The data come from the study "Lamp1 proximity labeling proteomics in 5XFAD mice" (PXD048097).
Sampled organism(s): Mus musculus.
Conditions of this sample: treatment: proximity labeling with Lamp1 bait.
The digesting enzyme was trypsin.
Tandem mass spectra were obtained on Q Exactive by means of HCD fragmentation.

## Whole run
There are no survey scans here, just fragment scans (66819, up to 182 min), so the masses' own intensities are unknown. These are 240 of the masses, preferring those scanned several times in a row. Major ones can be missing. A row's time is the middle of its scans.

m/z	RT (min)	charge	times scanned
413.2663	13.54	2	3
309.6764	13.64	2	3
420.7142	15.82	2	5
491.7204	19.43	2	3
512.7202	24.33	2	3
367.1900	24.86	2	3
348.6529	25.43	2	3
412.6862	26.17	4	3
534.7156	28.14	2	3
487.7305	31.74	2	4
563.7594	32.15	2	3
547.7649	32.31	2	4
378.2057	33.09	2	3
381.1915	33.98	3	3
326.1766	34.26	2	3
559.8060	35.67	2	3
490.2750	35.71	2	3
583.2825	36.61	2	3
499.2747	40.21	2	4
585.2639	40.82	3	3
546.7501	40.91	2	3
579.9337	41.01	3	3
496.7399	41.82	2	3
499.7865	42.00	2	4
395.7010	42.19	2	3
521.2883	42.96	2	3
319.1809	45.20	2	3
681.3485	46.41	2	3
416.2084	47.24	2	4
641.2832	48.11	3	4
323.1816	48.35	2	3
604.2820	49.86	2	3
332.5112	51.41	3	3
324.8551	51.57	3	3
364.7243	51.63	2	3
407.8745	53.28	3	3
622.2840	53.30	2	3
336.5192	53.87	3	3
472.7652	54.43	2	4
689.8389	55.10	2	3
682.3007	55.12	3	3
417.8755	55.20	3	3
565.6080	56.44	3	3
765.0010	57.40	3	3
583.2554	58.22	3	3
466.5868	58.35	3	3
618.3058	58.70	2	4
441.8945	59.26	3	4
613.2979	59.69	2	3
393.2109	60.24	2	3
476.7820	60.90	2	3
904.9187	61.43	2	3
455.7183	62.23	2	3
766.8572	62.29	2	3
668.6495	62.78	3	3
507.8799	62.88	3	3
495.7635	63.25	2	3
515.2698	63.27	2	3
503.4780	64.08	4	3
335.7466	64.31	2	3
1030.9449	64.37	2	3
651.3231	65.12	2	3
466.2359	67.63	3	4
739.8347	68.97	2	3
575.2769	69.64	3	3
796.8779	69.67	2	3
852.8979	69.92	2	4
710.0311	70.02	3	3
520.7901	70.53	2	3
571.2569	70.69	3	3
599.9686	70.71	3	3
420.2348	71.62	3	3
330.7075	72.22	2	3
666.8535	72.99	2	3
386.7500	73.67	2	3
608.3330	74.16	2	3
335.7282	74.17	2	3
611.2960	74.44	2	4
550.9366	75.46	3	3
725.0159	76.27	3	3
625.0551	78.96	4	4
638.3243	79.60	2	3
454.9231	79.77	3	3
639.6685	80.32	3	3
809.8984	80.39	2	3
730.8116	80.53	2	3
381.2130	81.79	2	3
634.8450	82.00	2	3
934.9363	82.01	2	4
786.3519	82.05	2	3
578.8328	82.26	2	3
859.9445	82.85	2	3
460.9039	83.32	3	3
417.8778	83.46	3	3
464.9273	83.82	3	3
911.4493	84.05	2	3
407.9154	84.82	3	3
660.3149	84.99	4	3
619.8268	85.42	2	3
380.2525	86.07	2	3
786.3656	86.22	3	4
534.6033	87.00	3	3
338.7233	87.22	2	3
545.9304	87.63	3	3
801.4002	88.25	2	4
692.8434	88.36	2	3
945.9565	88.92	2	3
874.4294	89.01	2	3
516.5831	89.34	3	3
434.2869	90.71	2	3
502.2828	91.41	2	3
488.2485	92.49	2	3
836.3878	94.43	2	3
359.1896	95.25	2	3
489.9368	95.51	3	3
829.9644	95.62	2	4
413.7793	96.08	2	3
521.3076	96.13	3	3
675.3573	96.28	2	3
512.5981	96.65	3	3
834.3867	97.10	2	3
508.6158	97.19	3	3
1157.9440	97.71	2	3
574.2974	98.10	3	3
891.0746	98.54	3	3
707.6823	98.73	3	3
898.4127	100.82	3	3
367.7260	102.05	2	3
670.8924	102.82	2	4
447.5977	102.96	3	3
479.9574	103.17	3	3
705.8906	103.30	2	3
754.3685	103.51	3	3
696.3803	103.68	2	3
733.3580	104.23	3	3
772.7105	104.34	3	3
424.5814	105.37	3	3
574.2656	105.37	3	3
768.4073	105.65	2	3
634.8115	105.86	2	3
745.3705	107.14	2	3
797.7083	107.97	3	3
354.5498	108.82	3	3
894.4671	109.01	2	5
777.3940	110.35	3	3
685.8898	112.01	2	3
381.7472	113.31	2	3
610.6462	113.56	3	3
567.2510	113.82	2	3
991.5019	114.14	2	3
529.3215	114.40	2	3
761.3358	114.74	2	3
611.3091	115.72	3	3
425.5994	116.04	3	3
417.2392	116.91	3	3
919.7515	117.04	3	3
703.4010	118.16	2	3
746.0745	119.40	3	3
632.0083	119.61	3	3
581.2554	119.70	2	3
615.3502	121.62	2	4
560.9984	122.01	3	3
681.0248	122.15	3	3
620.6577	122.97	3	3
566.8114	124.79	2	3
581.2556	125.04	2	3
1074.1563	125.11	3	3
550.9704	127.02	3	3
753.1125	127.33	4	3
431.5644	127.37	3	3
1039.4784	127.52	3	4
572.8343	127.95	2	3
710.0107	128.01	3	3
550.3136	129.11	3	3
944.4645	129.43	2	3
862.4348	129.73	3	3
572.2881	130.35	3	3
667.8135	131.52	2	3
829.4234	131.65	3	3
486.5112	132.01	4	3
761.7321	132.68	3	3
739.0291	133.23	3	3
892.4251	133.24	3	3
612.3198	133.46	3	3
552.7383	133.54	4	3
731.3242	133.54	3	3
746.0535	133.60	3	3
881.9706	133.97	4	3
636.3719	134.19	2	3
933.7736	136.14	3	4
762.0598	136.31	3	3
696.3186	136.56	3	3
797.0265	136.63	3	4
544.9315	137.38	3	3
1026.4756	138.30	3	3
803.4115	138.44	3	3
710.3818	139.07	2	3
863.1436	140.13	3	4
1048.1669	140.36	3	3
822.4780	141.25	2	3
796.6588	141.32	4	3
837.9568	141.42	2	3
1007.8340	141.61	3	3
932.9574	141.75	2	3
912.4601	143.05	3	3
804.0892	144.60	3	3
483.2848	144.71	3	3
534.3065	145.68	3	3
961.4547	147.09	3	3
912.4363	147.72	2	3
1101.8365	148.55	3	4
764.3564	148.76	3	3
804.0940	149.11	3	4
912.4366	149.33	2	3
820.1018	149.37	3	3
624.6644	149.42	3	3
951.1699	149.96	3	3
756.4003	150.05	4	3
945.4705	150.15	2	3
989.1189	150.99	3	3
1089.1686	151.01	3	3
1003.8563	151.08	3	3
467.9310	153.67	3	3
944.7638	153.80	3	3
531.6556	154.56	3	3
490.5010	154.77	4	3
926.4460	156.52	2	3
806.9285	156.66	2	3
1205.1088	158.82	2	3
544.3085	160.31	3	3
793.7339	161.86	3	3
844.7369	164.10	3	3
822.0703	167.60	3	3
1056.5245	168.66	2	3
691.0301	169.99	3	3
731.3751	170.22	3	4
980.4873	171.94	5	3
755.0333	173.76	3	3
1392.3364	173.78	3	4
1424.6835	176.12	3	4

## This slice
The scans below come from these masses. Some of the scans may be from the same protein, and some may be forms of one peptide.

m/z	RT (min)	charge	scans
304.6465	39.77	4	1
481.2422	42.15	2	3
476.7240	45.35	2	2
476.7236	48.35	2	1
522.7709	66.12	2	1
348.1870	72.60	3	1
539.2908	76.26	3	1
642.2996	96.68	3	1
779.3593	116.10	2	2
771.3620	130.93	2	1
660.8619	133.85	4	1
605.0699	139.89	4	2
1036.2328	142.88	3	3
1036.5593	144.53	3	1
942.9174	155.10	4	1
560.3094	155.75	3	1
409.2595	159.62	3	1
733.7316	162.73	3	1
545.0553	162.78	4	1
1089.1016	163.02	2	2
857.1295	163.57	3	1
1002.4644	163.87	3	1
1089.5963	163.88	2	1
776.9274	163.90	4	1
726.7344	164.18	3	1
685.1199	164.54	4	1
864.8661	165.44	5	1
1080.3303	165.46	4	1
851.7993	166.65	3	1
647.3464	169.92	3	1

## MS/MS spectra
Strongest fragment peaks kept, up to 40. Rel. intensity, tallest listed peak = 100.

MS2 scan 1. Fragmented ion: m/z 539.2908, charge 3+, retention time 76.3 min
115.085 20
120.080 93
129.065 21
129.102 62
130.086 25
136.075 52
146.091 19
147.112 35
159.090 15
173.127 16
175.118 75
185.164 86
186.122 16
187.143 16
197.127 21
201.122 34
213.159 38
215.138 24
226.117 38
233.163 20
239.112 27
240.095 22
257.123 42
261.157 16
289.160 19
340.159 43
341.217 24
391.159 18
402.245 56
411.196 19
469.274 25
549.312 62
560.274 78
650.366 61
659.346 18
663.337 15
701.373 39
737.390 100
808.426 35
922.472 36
Leading candidate: LVQQPQNASTFINR (confidence 99%)
Protein: 4-aminobutyrate aminotransferase, mitochondrial (Abat, P61922)
Peak assignments: y6 737.390 | imm(F) 120.080 | a2 185.164 | y1 175.118 | y4 549.312 | y3 402.245 | internal PQN 340.159 | internal QQ 257.123 | internal QP 226.117 | b2 213.159 | y8 922.472 | b7 808.426 | b4 469.274 | b3 341.217 | internal FI-CO 233.163 | y2 289.160 | internal PQNA 411.196 | internal FI 261.157

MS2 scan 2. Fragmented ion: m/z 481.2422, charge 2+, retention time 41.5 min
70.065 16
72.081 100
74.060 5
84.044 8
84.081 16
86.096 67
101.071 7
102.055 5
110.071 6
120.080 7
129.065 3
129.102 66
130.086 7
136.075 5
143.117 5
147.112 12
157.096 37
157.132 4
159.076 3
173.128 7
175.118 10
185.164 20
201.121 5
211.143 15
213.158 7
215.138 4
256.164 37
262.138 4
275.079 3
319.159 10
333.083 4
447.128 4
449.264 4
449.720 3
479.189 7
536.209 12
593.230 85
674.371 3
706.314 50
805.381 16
Leading candidate: GVVLGGC(+57.02)GDK (confidence 99%)
Protein: 4-aminobutyrate aminotransferase, mitochondrial (Abat, P61922)
Peak assignments: imm(V) 72.081 | y6 593.230 | imm(L/I) 86.096 | a2 129.102 | y7 706.314 | b3 256.164 | b2 157.096 | internal VL-CO 185.164 | y8 805.381 | imm(K-NH3) 84.081 | y5 536.209 | y1 147.112 | y3 319.159 | internal VL 213.158 | y1-NH3 130.086 | y4 479.189 | y2 262.138 | internal C(+57.02)GD 333.083 | internal GGC(+57.02) 275.079

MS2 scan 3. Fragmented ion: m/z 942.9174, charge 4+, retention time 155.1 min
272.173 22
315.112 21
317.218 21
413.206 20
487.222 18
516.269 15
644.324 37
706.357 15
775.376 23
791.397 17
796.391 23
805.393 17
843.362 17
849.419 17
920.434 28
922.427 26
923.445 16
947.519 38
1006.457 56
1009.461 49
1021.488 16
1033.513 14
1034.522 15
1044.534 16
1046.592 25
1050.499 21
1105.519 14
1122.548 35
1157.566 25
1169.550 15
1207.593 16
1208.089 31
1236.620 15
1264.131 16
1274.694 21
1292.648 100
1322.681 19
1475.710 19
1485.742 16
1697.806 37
Leading candidate: GFSKEELETC(+57.02)M(+15.99)VN(+0.98)QSPGC(+57.02)PDYSILSFMGAFHGR (confidence 45%); or GFSKEELETC(+57.02)M(+15.99)VNQSPGC(+57.02)PDYSILSFMGAFHGR at M+1 (confidence 35%); or GFSKEELETC(+57.02)M(+15.99)VNQ(+0.98)SPGC(+57.02)PDYSILSFMGAFHGR (confidence 10%)
Deamidation and a 13C precursor both add about 1 Da.
Protein: 4-aminobutyrate aminotransferase, mitochondrial (Abat, P61922)
Peak assignments (best match): y18++ 1006.457 | y9 1009.461 | y15 1697.806 | y6 644.324 | y10 1122.548 | b8 920.434 | y8 922.427 | y7 775.376 | internal PGC(+57.02) 315.112 | y12 1322.681 | b7 791.397 | y15++ 849.419 | y13 1485.742 | b9 1021.488 | y4 516.269 | y10-NH3 1105.519

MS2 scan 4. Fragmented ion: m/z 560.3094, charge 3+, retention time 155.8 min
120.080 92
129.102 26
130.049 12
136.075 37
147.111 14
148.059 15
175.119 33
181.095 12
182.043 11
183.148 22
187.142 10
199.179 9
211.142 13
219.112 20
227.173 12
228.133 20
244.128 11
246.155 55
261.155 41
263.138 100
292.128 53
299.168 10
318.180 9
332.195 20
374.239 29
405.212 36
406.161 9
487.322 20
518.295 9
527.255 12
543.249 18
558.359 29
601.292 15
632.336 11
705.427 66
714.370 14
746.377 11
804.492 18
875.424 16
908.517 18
Leading candidate: YQILNNEVFAILNK (confidence 99%)
Protein: Cytoplasmic FMR1-interacting protein 2 (Cyfip2, Q5SQX6)
Peak assignments: imm(F) 120.080 | y6 705.427 | b2 292.128 | y2 261.155 | imm(Y) 136.075 | b3 405.212 | y5 558.359 | y3 374.239 | y1-H2O 129.102 | internal FA 219.112 | internal FAI 332.195 | y4 487.322 | internal LN 228.133 | y7 804.492 | b7 875.424 | y1 147.111 | internal IL 227.173 | b6 746.377 | y2-NH3 244.128 | b5 632.336 | internal VFA 318.180 | b4 518.295 | internal IL-CO 199.179

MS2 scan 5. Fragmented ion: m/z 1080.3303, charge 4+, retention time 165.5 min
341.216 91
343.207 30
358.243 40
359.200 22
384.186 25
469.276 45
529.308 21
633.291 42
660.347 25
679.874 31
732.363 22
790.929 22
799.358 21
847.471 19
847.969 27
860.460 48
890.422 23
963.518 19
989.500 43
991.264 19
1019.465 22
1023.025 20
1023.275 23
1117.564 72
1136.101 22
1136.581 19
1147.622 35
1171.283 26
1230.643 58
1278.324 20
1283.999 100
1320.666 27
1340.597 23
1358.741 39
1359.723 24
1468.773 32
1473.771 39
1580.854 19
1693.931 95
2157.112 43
Leading candidate: LVQQPQNASTFINRPALGILPPENFVDKLQESLMSVAPR (confidence 90%)
Protein: 4-aminobutyrate aminotransferase, mitochondrial (Abat, P61922)
Peak assignments: y35+++ 1283.999 | b3 341.216 | y10 1117.564 | y11 1230.643 | y8 860.460 | b4 469.276 | y19 2157.112 | y9 989.500 | y13 1473.771 | y12 1358.741 | y12++ 679.874 | y3 343.207 | y6 660.347 | y5 529.308

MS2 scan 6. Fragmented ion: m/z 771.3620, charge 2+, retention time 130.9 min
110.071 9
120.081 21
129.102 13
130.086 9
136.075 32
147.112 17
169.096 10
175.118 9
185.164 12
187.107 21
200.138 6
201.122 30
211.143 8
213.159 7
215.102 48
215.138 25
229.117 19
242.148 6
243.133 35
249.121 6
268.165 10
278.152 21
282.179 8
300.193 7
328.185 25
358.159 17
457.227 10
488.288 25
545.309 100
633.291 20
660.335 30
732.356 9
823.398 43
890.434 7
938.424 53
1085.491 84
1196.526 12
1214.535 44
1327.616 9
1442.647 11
Leading candidate: VDIEFDYDGPLMK (confidence 99%)
Protein: 4-aminobutyrate aminotransferase, mitochondrial (Abat, P61922)
Peak assignments: y5 545.309 | y9 1085.491 | y8 938.424 | b2 215.102 | y10 1214.535 | y7 823.398 | internal IE 243.133 | imm(Y) 136.075 | y6 660.335 | internal DI-CO 201.122 | b3 328.185 | internal IE-CO 215.138 | y4 488.288 | a2 187.107 | y2 278.152 | imm(F) 120.081 | internal DI 229.117 | internal DIE 358.159 | y1 147.112 | y1-H2O 129.102 | y10-H2O 1196.526 | y12 1442.647 | internal GPL 268.165 | b4 457.227 | y11 1327.616 | y1-NH3 130.086 | internal PL 211.143 | a3 300.193

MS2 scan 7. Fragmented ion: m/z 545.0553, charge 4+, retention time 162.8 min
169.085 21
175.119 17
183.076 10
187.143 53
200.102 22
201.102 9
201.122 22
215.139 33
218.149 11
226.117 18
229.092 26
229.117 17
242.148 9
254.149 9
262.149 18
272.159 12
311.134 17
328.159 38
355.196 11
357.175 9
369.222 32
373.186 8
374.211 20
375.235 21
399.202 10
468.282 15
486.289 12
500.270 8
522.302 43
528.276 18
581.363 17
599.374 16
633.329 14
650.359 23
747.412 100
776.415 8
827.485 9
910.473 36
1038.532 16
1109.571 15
Leading candidate: TLLTGLLDLQAQYPQFISR (confidence 99%)
Protein: 4-aminobutyrate aminotransferase, mitochondrial (Abat, P61922)
Peak assignments: y6 747.412 | a2 187.143 | y4 522.302 | internal QAQ 328.159 | y7 910.473 | b2 215.139 | y5 650.359 | internal QA 200.102 | internal IS 201.122 | y3 375.235 | y6++ 374.211 | y2 262.149 | internal PQ 226.117 | b6-H2O 581.363 | y1 175.119 | internal LD 229.117 | b6 599.374 | y8 1038.532 | y9 1109.571 | b5-H2O 468.282 | y5-NH3 633.329 | internal LTG 272.159 | b5 486.289 | internal LQ 242.148 | b8 827.485 | internal DLQ 357.175 | internal LTG-H2O 254.149 | internal PQF 373.186

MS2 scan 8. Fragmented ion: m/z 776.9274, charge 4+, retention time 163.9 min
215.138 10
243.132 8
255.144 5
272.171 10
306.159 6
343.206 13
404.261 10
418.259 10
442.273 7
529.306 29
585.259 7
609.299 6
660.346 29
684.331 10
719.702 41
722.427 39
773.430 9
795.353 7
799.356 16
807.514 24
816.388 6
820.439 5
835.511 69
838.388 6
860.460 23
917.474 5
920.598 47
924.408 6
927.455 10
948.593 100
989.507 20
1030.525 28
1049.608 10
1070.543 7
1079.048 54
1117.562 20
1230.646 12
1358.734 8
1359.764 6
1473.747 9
Compared with scan 5, the neutral mass is about 1213.61 Da lighter. Shared peaks include scan 5's y3, y5, y6, y8, y9, y10, y11 and y12.
Leading candidate: INRPALGILPPENFVDKLQESLMSVAPR (confidence 99%)
Protein: 4-aminobutyrate aminotransferase, mitochondrial (Abat, P61922)
Peak assignments: b9 948.593 | b8 835.511 | y19++ 1079.048 | a9 920.598 | y19+++ 719.702 | b7 722.427 | y6 660.346 | y5 529.306 | y18++ 1030.525 | a8 807.514 | y8 860.460 | y10 1117.562 | y9 989.507 | y3 343.206 | y11 1230.646 | y2 272.171 | b8++ 418.259 | internal PPENFV 684.331 | y7 773.430 | y12 1358.734 | y19-NH3++ 1070.543 | y4 442.273 | y16++ 917.474 | y2-NH3 255.144

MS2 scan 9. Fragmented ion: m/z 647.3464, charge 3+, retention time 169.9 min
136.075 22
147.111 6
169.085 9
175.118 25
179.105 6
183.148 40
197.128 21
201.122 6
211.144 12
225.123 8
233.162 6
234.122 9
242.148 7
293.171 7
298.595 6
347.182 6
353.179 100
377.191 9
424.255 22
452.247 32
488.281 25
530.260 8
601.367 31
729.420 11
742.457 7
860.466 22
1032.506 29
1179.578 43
Leading candidate: (-17.03)-QLQVVPLFGDMQIELAR (confidence 99%)
Protein: Cytoplasmic FMR1-interacting protein 2 (Cyfip2, Q5SQX6) (or a close relative)
Peak assignments: b3 353.179 | y10 1179.578 | internal PL-CO 183.148 | b4 452.247 | y5 601.367 | y9 1032.506 | y1 175.118 | y4 488.281 | y7 860.466 | a4 424.255 | a2 197.128 | internal PL 211.144 | y6 729.420 | internal PLFGD 530.260 | b2 225.123 | internal LQ 242.148

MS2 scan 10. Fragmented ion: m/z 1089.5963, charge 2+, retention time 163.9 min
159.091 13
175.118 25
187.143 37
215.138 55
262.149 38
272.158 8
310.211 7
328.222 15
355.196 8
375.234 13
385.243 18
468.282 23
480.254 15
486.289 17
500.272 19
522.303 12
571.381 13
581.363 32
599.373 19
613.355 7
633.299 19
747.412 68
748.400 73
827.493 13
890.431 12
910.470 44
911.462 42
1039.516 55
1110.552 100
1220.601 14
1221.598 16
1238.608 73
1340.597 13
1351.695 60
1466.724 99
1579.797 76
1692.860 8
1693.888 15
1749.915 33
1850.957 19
Relative to scan 7, the neutral mass is about 0.99 Da heavier. Recurring here: that scan's b6, b8, y1, y2, y3, y4, y6 and y7. Moved by the same mass: scan 7's y8 to 1039.516, y9 to 1110.552.
Leading candidate: TLLTGLLDLQAQ(+0.98)YPQFISR (confidence 60%); or TLLTGLLDLQAQYPQ(+0.98)FISR (confidence 35%)
Too few site-determining ions to place the modification firmly.
Protein: 4-aminobutyrate aminotransferase, mitochondrial (Abat, P61922)
Peak assignments (best match): y9 1110.552 | y12 1466.724 | y13 1579.797 | y10 1238.608 | y6 747.412 | y11 1351.695 | y8 1039.516 | b2 215.138 | y7 910.470 | y2 262.149 | a2 187.143 | y15 1749.915 | b6-H2O 581.363 | y1 175.118 | b5-H2O 468.282 | y16 1850.957 | b6 599.373 | internal LLTG 385.243 | b5 486.289 | y10-H2O iso1 1221.598 | b3 328.222 | y10-H2O 1220.601 | b8 827.493 | a6 571.381 | y3 375.234 | y4 522.303 | internal LTG 272.158 | b3-H2O 310.211

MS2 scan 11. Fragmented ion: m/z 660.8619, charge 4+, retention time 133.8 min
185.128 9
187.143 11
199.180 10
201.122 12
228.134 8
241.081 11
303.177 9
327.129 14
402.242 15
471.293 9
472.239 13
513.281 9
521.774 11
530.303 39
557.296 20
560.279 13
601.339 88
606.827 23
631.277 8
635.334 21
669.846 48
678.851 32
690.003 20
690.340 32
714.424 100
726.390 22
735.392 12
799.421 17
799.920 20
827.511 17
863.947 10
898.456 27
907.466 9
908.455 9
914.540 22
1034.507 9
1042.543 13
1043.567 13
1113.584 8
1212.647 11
Leading candidate: AEVQHQLHVAVGSLQESILAQVQR (confidence 99%)
Protein: Enhancer of mRNA-decapping protein 4 (Edc4, Q3UJB9)
Peak assignments: y6 714.424 | y5 601.339 | b13-H2O++ 669.846 | y4 530.303 | b13++ 678.851 | b17-H2O++ 898.456 | b11++ 606.827 | b14-H2O++ 726.390 | y8 914.540 | b12++ 635.334 | b10++ 557.296 | b15++ iso1 799.920 | b15++ 799.421 | y7 827.511 | y3 402.242 | b9 1042.543 | y9 1043.567 | b8++ 472.239 | internal SL 201.122 | b14++ 735.392 | b11 1212.647 | b9++ 521.774 | b16++ 863.947 | internal LA 185.128 | y4-NH3 513.281 | y2 303.177 | b17++ 907.466 | b10 1113.584 | internal VQ 228.134

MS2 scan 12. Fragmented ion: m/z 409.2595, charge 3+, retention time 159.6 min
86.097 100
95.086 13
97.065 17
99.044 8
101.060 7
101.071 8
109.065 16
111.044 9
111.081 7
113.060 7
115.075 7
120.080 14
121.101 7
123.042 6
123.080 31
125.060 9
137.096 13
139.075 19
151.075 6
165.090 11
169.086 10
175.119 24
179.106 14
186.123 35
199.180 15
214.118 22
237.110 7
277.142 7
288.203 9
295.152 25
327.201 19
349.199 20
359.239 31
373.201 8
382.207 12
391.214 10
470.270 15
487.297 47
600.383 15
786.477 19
Leading candidate: NVLISVLQAIR (confidence 99%)
Protein: Cytoplasmic FMR1-interacting protein 2 (Cyfip2, Q5SQX6)
Peak assignments: imm(L/I) 86.097 | y4 487.297 | a2 186.123 | y3 359.239 | y1 175.119 | b2 214.118 | y7 786.477 | b3 327.201 | y4-NH3 470.270 | y5 600.383 | y2 288.203 | imm(Q) 101.071

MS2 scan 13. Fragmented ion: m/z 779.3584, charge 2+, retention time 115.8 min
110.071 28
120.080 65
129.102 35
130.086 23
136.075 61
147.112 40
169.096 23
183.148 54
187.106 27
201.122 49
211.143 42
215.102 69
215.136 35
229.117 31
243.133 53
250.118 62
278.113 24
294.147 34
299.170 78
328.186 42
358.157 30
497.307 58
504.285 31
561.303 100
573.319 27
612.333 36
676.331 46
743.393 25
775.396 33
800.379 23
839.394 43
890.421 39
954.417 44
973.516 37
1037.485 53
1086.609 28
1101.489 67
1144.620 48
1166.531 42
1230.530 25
Relative to scan 6, this peptide measures about 15.99 Da heavier. Recurring here: scan 6's b2, b3 and y1. Shifted by that mass: that scan's y2 to 294.147, y4 to 504.285, y5 to 561.303, y6 to 676.331, y7 to 839.394.
Leading candidate: VDIEFDYDGPLM(+15.99)K (confidence 99%)
Protein: 4-aminobutyrate aminotransferase, mitochondrial (Abat, P61922)
Peak assignments: y5 561.303 | b2 215.102 | y9 1101.489 | imm(F) 120.080 | imm(Y) 136.075 | y5-CH4SO 497.307 | internal PL-CO 183.148 | y9-CH4SO 1037.485 | internal IE 243.133 | internal DI-CO 201.122 | y6 676.331 | y8 954.417 | y7 839.394 | y10-CH4SO 1166.531 | b3 328.186 | internal PL 211.143 | y1 147.112 | y8-CH4SO 890.421 | y6-CH4SO 612.333 | y1-H2O 129.102 | internal IE-CO 215.136 | y2 294.147 | y7-CH4SO 775.396 | internal DI 229.117 | y4 504.285 | internal DIE 358.157 | a2 187.106 | y10 1230.530 | y1-NH3 130.086

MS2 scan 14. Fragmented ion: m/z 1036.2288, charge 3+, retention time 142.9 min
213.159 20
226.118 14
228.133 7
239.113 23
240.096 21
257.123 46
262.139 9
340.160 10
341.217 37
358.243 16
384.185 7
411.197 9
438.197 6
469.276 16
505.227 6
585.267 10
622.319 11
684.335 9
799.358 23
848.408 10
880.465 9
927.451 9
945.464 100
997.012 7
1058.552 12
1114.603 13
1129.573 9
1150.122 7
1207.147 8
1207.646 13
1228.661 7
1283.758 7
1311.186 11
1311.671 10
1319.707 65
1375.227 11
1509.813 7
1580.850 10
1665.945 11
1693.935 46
Against scan 5, the neutral mass is about 1211.63 Da lighter. Shared peaks include that scan's b3 and b4. Shifted by that mass: scan 5's y13 to 262.139 (y2 here), y19 to 945.464 (y8 here).
Leading candidate: LVQQPQNASTFINRPALGILPPENFVDK (confidence 99%)
Protein: 4-aminobutyrate aminotransferase, mitochondrial (Abat, P61922)
Peak assignments: y8 945.464 | y24++ 1319.707 | internal QQ 257.123 | b3 341.217 | b2 213.159 | b4 469.276 | internal QP 226.118 | y22++ iso1 1207.646 | y20++ 1114.603 | y9 1058.552 | y25-NH3++ 1375.227 | y24-NH3++ 1311.186 | y5 622.319 | y15 1665.945 | y7 848.408 | internal PQN 340.160 | internal PPENF 585.267 | y2 262.139 | internal PQNA 411.197 | internal PPENFV 684.335 | y8-H2O 927.451 | y22++ 1207.147 | y21++ 1150.122 | internal VQ 228.133 | y14 1509.813 | y11 1228.661 | internal PPEN 438.197

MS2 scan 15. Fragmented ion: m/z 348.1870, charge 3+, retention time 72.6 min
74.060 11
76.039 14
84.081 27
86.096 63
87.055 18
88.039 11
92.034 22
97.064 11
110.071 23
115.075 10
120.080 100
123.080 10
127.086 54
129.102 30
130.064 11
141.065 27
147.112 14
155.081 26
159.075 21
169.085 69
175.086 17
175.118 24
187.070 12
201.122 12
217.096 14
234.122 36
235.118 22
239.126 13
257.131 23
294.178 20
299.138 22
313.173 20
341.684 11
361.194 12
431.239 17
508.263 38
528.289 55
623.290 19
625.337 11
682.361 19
Leading candidate: NFVGPPHFK (confidence 99%)
Protein: Cytoplasmic FMR1-interacting protein 2 (Cyfip2, Q5SQX6)
Peak assignments: imm(F) 120.080 | y4 528.289 | a2 234.122 | y1-H2O 129.102 | imm(K-NH3) 84.081 | imm(H) 110.071 | y5++ 313.173 | y2 294.178 | y6 682.361 | a1 87.055 | y3 431.239 | y1 147.112 | y5 625.337 | y6++ 341.684 | y1++ 74.060

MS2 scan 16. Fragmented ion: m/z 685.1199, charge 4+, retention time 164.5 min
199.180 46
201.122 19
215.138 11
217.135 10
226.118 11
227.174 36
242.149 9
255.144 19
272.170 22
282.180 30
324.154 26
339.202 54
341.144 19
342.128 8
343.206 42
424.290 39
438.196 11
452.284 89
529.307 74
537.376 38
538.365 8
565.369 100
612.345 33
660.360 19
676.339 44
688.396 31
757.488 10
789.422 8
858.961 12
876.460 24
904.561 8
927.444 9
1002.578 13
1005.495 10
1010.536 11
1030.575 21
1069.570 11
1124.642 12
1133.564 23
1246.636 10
Compared with scan 8, the neutral mass is about 367.23 Da lighter. Recurring here: that scan's y2, y3 and y5.
Leading candidate: PALGILPPENFVDKLQESLM(+15.99)SVAPR (confidence 99%)
Protein: 4-aminobutyrate aminotransferase, mitochondrial (Abat, P61922)
Peak assignments: b6 565.369 | b5 452.284 | y5 529.307 | b4 339.202 | internal IL-CO 199.180 | y6 676.339 | y3 343.206 | a5 424.290 | a6 537.376 | internal IL 227.174 | y6-CH4SO 612.345 | b3 282.180 | internal PPE 324.154 | y8 876.460 | y10 1133.564 | y2 272.170 | internal SL 201.122 | internal PEN 341.144 | y2-NH3 255.144 | internal PPEN 438.196 | y9 1005.495 | y11 1246.636 | internal LQ 242.149 | y7 789.422

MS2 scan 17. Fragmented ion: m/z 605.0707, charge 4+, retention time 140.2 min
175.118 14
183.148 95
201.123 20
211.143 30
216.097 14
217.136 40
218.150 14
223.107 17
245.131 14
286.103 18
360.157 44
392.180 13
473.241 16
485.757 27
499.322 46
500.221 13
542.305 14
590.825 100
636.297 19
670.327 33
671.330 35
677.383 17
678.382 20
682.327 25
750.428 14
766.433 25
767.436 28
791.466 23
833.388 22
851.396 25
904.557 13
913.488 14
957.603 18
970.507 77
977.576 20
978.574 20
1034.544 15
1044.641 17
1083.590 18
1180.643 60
Leading candidate: MLDLYSQISSVPIGYNHPALAK (confidence 99%)
Protein: 4-aminobutyrate aminotransferase, mitochondrial (Abat, P61922)
Peak assignments: y11++ 590.825 | internal PI-CO 183.148 | y9 970.507 | y11 1180.643 | y5 499.322 | b3 360.157 | a2 217.136 | internal PI 211.143 | y9++ 485.757 | internal PIGYNH 682.327 | b7 851.396 | b7-H2O 833.388 | y2-NH3 201.123 | b5 636.297 | y10 1083.590 | b4 473.241 | y7 750.428 | y2 218.150 | y10++ 542.305 | y8 913.488 | b2 245.131 | internal SQ 216.097 | internal DLY 392.180

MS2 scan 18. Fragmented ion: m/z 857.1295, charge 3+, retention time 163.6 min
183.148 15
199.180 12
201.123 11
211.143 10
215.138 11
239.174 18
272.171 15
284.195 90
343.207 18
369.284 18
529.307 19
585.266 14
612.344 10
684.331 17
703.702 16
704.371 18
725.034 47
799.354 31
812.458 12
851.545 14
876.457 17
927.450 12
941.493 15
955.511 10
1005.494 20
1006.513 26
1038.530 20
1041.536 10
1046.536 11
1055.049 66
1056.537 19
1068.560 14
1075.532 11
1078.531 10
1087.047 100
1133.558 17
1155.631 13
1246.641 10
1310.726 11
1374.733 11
Relative to scan 16, the neutral mass is about 168.08 Da lighter. Recurring here: scan 16's y2, y3, y5, y8, y9, y10 and y11. Moved by the same mass: scan 16's b5 to 284.195 (b3 here).
Leading candidate: LGILPPENFVDKLQESLM(+15.99)SVAPR (confidence 99%)
Protein: 4-aminobutyrate aminotransferase, mitochondrial (Abat, P61922)
Peak assignments: y19++ 1087.047 | b3 284.195 | y19-CH4SO++ 1055.049 | y18++ 1038.530 | y9 1005.494 | y5 529.307 | y3 343.207 | y8 876.457 | y10 1133.558 | internal PPENFV 684.331 | y2 272.171 | internal LP-CO 183.148 | internal PPENF 585.266 | y8-CH4SO 812.458 | internal SL 201.123 | y12 1374.733 | y19-NH3++ 1078.531 | y11 1246.641 | y6-CH4SO 612.344 | internal LP 211.143

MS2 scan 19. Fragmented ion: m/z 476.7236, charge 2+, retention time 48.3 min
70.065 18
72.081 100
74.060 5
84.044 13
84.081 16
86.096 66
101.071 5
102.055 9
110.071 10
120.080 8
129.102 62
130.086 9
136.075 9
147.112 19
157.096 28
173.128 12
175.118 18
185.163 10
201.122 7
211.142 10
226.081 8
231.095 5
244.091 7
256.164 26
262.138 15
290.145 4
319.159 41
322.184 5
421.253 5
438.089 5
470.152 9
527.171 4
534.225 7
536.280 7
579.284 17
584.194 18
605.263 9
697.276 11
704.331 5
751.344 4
Against scan 2, the neutral mass is about 9.04 Da lighter. Shared peaks include scan 2's b2, b3, y1, y2 and y3. Shifted by that mass: that scan's y4 to 470.152, y5 to 527.171, y6 to 584.194, y7 to 697.276.
Leading candidate: GVVLGGC(+47.98)GDK (confidence 90%)
Protein: 4-aminobutyrate aminotransferase, mitochondrial (Abat, P61922)
Peak assignments: imm(V) 72.081 | imm(L/I) 86.096 | a2 129.102 | y3 319.159 | b2 157.096 | b3 256.164 | y1 147.112 | y6 584.194 | imm(K-NH3) 84.081 | y2 262.138 | y7 697.276 | y4 470.152 | y1-NH3 130.086 | y5 527.171

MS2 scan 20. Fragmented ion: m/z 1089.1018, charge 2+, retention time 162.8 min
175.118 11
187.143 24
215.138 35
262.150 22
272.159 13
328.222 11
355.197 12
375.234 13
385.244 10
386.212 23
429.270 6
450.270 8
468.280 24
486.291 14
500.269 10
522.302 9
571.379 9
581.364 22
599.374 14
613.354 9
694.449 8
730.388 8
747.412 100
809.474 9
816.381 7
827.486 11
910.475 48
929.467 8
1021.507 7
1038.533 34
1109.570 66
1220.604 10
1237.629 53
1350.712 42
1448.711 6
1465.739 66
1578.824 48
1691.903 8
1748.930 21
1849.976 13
The same neutral mass as scan 7, in a different charge state and at about the same time. The peaks in common include scan 7's y1, y2, y3, y4, y6, y7, y8 and y9.
Leading candidate: TLLTGLLDLQAQYPQFISR (confidence 99%)
Protein: 4-aminobutyrate aminotransferase, mitochondrial (Abat, P61922)
Peak assignments: y6 747.412 | y9 1109.570 | y12 1465.739 | y10 1237.629 | y13 1578.824 | y7 910.475 | y11 1350.712 | b2 215.138 | y8 1038.533 | a2 187.143 | b5-H2O 468.280 | b6-H2O 581.364 | y2 262.150 | y15 1748.930 | b5 486.291 | b6 599.374 | internal LTG 272.159 | y16 1849.976 | y3 375.234 | y1 175.118 | b8 827.486 | b3 328.222 | internal LLTG 385.244 | y10-NH3 1220.604 | y4 522.302 | b8-H2O 809.474 | a6 571.379 | y14 1691.903 | y6-NH3 730.388 | b7-H2O 694.449 | y8-NH3 1021.507 | b4 429.270 | y12-NH3 1448.711

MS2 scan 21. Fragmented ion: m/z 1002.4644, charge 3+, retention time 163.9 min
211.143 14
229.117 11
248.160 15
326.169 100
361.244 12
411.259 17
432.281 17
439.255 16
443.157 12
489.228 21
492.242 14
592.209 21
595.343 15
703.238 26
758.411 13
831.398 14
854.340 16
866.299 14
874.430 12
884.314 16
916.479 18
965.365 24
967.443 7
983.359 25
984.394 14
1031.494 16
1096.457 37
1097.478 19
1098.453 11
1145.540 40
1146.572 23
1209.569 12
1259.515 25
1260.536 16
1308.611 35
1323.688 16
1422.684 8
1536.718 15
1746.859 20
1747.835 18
Leading candidate: EPSM(+15.99)MEYVLYPLDLYNDSAYYALTK (confidence 95%)
Protein: Cytoplasmic FMR1-interacting protein 2 (Cyfip2, Q5SQX6)
Peak assignments: internal PLD 326.169 | y10 1145.540 | b9 1096.457 | y11 1308.611 | b6-H2O 703.238 | b10 1259.515 | b8-H2O 965.365 | b5 592.209 | y15 1746.859 | y8 916.479 | y4 432.281 | internal PLDL 439.255 | y9 1031.494 | b7 884.314 | y5 595.343 | y13 1536.718 | y2 248.160 | internal PL 211.143 | b7-H2O 866.299 | y6 758.411 | y3 361.244 | b4-H2O 443.157 | internal LD 229.117

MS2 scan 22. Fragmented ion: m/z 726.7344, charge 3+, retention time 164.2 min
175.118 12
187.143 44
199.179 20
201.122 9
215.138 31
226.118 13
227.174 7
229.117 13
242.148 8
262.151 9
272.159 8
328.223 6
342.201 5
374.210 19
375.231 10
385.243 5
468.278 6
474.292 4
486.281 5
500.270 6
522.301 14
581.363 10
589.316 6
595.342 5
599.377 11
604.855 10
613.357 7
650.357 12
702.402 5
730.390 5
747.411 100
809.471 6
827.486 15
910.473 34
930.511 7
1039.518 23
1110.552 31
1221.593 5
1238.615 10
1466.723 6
Relative to scan 7, the neutral mass is about 0.99 Da heavier. Recurring here: that scan's y1, y2, y3, y4, y5, y6, y6++ and y7. Shifted by that mass: that scan's y8 to 1039.518, y9 to 1110.552.
Leading candidate: TLLTGLLDLQAQ(+0.98)YPQFISR (confidence 99%)
Protein: 4-aminobutyrate aminotransferase, mitochondrial (Abat, P61922)
Peak assignments: y6 747.411 | a2 187.143 | y7 910.473 | y9 1110.552 | b2 215.138 | y8 1039.518 | internal LL-CO 199.179 | y6++ 374.210 | b8 827.486 | y4 522.301 | internal LD 229.117 | internal PQ 226.118 | y1 175.118 | y5 650.357 | b6 599.377 | b6-H2O 581.363 | y3 375.231 | y10 1238.615 | internal IS 201.122 | y2 262.151 | internal LTG 272.159 | internal LQ 242.148 | internal LL 227.174 | b8-H2O 809.471 | y12 1466.723 | b5-H2O 468.278 | b3 328.223 | internal LLTG 385.243 | internal LLD 342.201 | y6-NH3 730.390 | y10-NH3 1221.593

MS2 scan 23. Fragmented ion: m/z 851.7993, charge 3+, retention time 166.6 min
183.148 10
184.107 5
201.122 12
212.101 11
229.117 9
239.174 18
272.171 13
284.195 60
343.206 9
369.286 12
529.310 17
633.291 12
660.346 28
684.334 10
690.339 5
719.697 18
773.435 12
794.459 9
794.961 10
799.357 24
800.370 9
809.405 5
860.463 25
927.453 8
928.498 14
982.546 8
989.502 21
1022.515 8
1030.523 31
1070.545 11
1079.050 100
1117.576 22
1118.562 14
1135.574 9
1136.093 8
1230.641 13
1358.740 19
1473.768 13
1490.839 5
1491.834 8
Against scan 18, the neutral mass is about 15.99 Da lighter. Shared peaks include scan 18's b3, y2, y3 and y5. Moved by the same mass, divided by the ion's charge: that scan's y8 to 860.463, y9 to 989.502, y11 to 1230.641, y12 to 1358.740, y18++ to 1030.523.
Leading candidate: LGILPPENFVDKLQESLMSVAPR (confidence 99%)
Protein: 4-aminobutyrate aminotransferase, mitochondrial (Abat, P61922)
Peak assignments: y19++ 1079.050 | b3 284.195 | y18++ 1030.523 | y6 660.346 | y8 860.463 | y9 989.502 | y12 1358.740 | y5 529.310 | y11 1230.641 | y13 1473.768 | y2 272.171 | internal SL 201.122 | y7 773.435 | y19-NH3++ 1070.545 | internal PPENFV 684.334 | y3 343.206

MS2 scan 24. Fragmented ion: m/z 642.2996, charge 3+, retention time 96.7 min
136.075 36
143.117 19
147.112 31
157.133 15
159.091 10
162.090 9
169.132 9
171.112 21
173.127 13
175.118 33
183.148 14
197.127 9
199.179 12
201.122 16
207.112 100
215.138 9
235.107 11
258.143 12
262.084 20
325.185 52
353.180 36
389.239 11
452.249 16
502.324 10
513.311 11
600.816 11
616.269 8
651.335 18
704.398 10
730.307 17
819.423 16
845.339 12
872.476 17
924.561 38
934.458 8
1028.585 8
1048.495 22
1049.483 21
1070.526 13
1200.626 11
Leading candidate: QGPELGSQLGLDGGPGDGDR (confidence 60%)
Protein: Enhancer of mRNA-decapping protein 4 (Edc4, Q3UJB9), if the peptide is right
Peak assignments: y1 175.118 | y8 730.307 | y9 845.339 | y6 616.269

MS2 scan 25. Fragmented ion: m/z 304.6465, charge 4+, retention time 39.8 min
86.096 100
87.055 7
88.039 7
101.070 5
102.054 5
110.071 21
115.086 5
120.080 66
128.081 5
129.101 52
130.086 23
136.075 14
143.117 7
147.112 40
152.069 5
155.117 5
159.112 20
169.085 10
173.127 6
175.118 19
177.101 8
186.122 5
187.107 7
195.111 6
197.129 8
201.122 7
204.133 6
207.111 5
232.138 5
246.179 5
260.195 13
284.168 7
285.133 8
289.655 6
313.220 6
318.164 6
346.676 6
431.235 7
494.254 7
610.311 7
Leading candidate: KM(+15.99)M(+15.99)TGGFFHK (confidence 99%)
Protein: 4-aminobutyrate aminotransferase, mitochondrial (Abat, P61922)
Peak assignments: imm(F) 120.080 | y1-H2O 129.101 | y1 147.112 | y1-NH3 130.086 | imm(H) 110.071 | y2 284.168 | y3 431.235 | y6++ 346.676 | y5++ 318.164 | y4++ 289.655

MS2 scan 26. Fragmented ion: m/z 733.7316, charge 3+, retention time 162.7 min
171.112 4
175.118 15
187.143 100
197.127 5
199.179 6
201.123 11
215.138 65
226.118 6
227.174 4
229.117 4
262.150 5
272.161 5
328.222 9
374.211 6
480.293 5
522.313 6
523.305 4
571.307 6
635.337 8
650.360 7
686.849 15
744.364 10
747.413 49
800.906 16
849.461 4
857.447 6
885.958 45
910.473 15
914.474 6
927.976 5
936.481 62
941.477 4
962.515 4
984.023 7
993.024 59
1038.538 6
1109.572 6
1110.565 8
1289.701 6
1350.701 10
Relative to scan 7, the neutral mass is about 21.98 Da heavier. Recurring here: scan 7's y1, y2, y5, y6, y6++, y7, y8 and y9. Moved by the same mass: that scan's b8 to 849.461.
Leading candidate: TLLTGLLDLQAQYPQFISR, carrying a sodium ion in place of a proton (+21.982 Da) at an undetermined site (confidence 90%)
Protein: 4-aminobutyrate aminotransferase, mitochondrial (Abat, P61922)
Peak assignments: a2 187.143 | b2 215.138 | y16++ 936.481 | y17++ 993.024 | y6 747.413 | y15++ 885.958 | y13++ 800.906 | y1 175.118 | y7 910.473 | internal IS 201.123 | y12++ 744.364 | y11 1350.701 | b3 328.222 | y5 650.360 | y17-H2O++ 984.023 | y8 1038.538 | y14++ 857.447 | y6++ 374.211 | internal PQ 226.118 | b12 1289.701 | y9 1109.572 | internal LL-CO 199.179 | y16-NH3++ 927.976 | internal LTG 272.161 | y2 262.150 | b2-H2O 197.127 | internal GL 171.112 | internal LL 227.174 | b8 849.461

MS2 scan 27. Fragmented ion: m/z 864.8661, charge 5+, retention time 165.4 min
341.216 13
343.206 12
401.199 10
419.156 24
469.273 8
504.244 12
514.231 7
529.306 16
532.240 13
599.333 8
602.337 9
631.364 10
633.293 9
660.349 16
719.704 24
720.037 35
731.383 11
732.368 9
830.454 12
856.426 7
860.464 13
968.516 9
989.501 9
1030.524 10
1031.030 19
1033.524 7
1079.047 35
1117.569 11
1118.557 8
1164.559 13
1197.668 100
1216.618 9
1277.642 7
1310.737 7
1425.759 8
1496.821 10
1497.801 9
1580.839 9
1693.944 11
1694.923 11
Leading candidate: LVQQPQNASTFINRPALGILPPENFVDKLQESLMSVAPR at M+2 (confidence 80%)
Protein: 4-aminobutyrate aminotransferase, mitochondrial (Abat, P61922), if the peptide is right
Peak assignments: y19++ 1079.047 | y19+++ iso1 720.037 | y19+++ 719.704 | y18++ iso1 1031.030 | y6 660.349 | y5 529.306 | b3 341.216 | y8 860.464 | y3 343.206 | y10 1117.569 | y18++ 1030.524 | y9 989.501 | b18++ 968.516 | b4 469.273

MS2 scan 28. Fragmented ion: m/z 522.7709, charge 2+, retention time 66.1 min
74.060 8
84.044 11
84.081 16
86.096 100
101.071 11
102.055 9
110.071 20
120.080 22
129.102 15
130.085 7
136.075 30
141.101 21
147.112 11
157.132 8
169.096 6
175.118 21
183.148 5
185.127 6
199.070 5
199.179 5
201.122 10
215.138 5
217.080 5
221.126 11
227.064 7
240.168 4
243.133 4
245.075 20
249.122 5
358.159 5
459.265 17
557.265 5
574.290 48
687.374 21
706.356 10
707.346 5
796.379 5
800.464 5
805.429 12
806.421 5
Leading candidate: EDLLN(+0.98)NVAR (confidence 98%)
Protein: 4-aminobutyrate aminotransferase, mitochondrial (Abat, P61922)
Peak assignments: imm(L/I) 86.096 | y5 574.290 | y1 175.118 | y6 687.374 | b2 245.075 | y4 459.265 | imm(E-H2O) 84.044 | a1 102.055 | b2-H2O 227.064 | y5-NH3 557.265 | b3 358.159 | y7 800.464 | a2 217.080

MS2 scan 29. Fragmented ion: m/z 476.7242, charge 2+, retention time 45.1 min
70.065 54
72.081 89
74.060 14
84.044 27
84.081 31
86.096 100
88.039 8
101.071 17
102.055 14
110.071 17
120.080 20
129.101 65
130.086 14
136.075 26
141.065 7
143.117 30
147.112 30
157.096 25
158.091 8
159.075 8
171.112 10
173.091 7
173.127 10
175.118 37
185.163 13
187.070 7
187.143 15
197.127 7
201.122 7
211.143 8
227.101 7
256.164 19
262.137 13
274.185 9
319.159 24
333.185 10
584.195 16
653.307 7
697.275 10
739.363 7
Same precursor as scan 19, but 3 min earlier. Shared peaks include scan 19's b2, b3, y1, y2, y3, y6 and y7.
Leading candidate: GVVLGGC(+47.98)GDK (confidence 85%)
Protein: 4-aminobutyrate aminotransferase, mitochondrial (Abat, P61922)
Peak assignments: imm(L/I) 86.096 | imm(V) 72.081 | a2 129.101 | imm(K-NH3) 84.081 | internal LG-CO 143.117 | y1 147.112 | b2 157.096 | y3 319.159 | b3 256.164 | y6 584.195 | y1-NH3 130.086 | y2 262.137 | y7 697.275 | internal LG 171.112 | imm(D) 88.039

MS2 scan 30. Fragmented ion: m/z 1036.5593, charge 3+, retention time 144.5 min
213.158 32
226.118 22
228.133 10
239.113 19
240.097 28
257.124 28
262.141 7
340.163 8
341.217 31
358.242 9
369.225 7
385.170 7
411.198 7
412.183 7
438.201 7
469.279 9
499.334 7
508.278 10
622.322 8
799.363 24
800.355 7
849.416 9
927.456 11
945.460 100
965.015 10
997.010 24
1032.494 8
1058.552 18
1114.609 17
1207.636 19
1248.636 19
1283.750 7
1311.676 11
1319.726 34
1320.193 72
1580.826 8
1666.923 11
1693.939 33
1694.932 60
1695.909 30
Relative to scan 14, this peptide measures about 0.99 Da heavier. Recurring here: that scan's b2, b3, b4, y2, y5, y8, y9 and y20++. Moved by the same mass, divided by the ion's charge: that scan's y22++ to 1207.636, y24++ to 1320.193.
Leading candidate: LVQQPQN(+0.98)ASTFINRPALGILPPENFVDK (confidence 70%); or LVQQPQ(+0.98)NASTFINRPALGILPPENFVDK (confidence 5%); or LVQQPQNASTFINRPALGILPPENFVDK at M+1 (confidence 5%)
Protein: 4-aminobutyrate aminotransferase, mitochondrial (Abat, P61922), if the peptide is right
Peak assignments (best match): y8 945.460 | y24++ 1320.193 | b2 213.158 | b3 341.217 | b15 1695.909 | internal QQ 257.124 | internal QP 226.118 | y22++ 1207.636 | y9 1058.552 | y20++ 1114.609 | y8-H2O 927.456 | b12-NH3 1311.676 | internal VQ 228.133 | y4 508.278 | b4 469.279 | b14-H2O 1580.826 | y5 622.322 | internal PQN(+0.98)A 412.183 | internal PPEN 438.201 | y2 262.141

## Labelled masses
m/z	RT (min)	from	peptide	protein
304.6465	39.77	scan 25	KM(+15.99)M(+15.99)TGGFFHK	Abat
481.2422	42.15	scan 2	GVVLGGC(+57.02)GDK	Abat
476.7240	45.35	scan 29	GVVLGGC(+47.98)GDK	Abat
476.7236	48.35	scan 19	GVVLGGC(+47.98)GDK	Abat
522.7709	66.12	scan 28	EDLLN(+0.98)NVAR	Abat
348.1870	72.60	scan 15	NFVGPPHFK	Cyfip2
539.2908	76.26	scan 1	LVQQPQNASTFINR	Abat
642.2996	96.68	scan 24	QGPELGSQLGLDGGPGDGDR (uncertain)	Edc4, if the peptide is right
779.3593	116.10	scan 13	VDIEFDYDGPLM(+15.99)K	Abat
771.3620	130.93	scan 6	VDIEFDYDGPLMK	Abat
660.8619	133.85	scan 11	AEVQHQLHVAVGSLQESILAQVQR	Edc4
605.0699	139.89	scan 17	MLDLYSQISSVPIGYNHPALAK	Abat
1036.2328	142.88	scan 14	LVQQPQNASTFINRPALGILPPENFVDK	Abat
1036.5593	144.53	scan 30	LVQQPQN(+0.98)ASTFINRPALGILPPENFVDK (uncertain)	Abat, if the peptide is right
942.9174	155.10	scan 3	GFSKEELETC(+57.02)M(+15.99)VN(+0.98)QSPGC(+57.02)PDYSILSFMGAFHGR (uncertain)	Abat
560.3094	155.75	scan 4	YQILNNEVFAILNK	Cyfip2
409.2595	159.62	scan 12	NVLISVLQAIR	Cyfip2
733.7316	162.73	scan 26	TLLTGLLDLQAQYPQFISR, carrying a sodium ion in place of a proton (+21.982 Da) at an undetermined site	Abat
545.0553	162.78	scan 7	TLLTGLLDLQAQYPQFISR	Abat
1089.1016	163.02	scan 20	TLLTGLLDLQAQYPQFISR	Abat
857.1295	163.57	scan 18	LGILPPENFVDKLQESLM(+15.99)SVAPR	Abat
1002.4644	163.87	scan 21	EPSM(+15.99)MEYVLYPLDLYNDSAYYALTK	Cyfip2
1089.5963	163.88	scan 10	TLLTGLLDLQAQ(+0.98)YPQFISR (site uncertain)	Abat
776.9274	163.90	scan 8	INRPALGILPPENFVDKLQESLMSVAPR	Abat
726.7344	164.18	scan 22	TLLTGLLDLQAQ(+0.98)YPQFISR	Abat
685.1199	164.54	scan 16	PALGILPPENFVDKLQESLM(+15.99)SVAPR	Abat
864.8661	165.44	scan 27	LVQQPQNASTFINRPALGILPPENFVDKLQESLMSVAPR at M+2 (uncertain)	Abat, if the peptide is right
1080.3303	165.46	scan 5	LVQQPQNASTFINRPALGILPPENFVDKLQESLMSVAPR	Abat
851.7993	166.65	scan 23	LGILPPENFVDKLQESLMSVAPR	Abat
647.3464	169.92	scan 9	(-17.03)-QLQVVPLFGDMQIELAR	Cyfip2 (or a close relative)

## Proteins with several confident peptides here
- Scans 1, 2, 3, 5, 6, 7, 8, 10, 13, 14, 16, 17, 18, 19, 20, 22, 23, 25, 26, 28 and 29: 13 peptides of 4-aminobutyrate aminotransferase, mitochondrial (Abat, P61922). These scans cover residues 35-47, 93-153, 188-220, 358-367, 402-410, 414-432 and 461-470 of its 500 residues. Scans 27 and 30 may belong here too.
- Scans 4, 9, 12, 15 and 21: 5 peptides of Cytoplasmic FMR1-interacting protein 2 (Cyfip2, Q5SQX6). These scans cover residues 301-317, 504-514, 656-680, 906-914 and 1210-1223 of its 1253 residues. 1 of the peptides could also come from a close relative.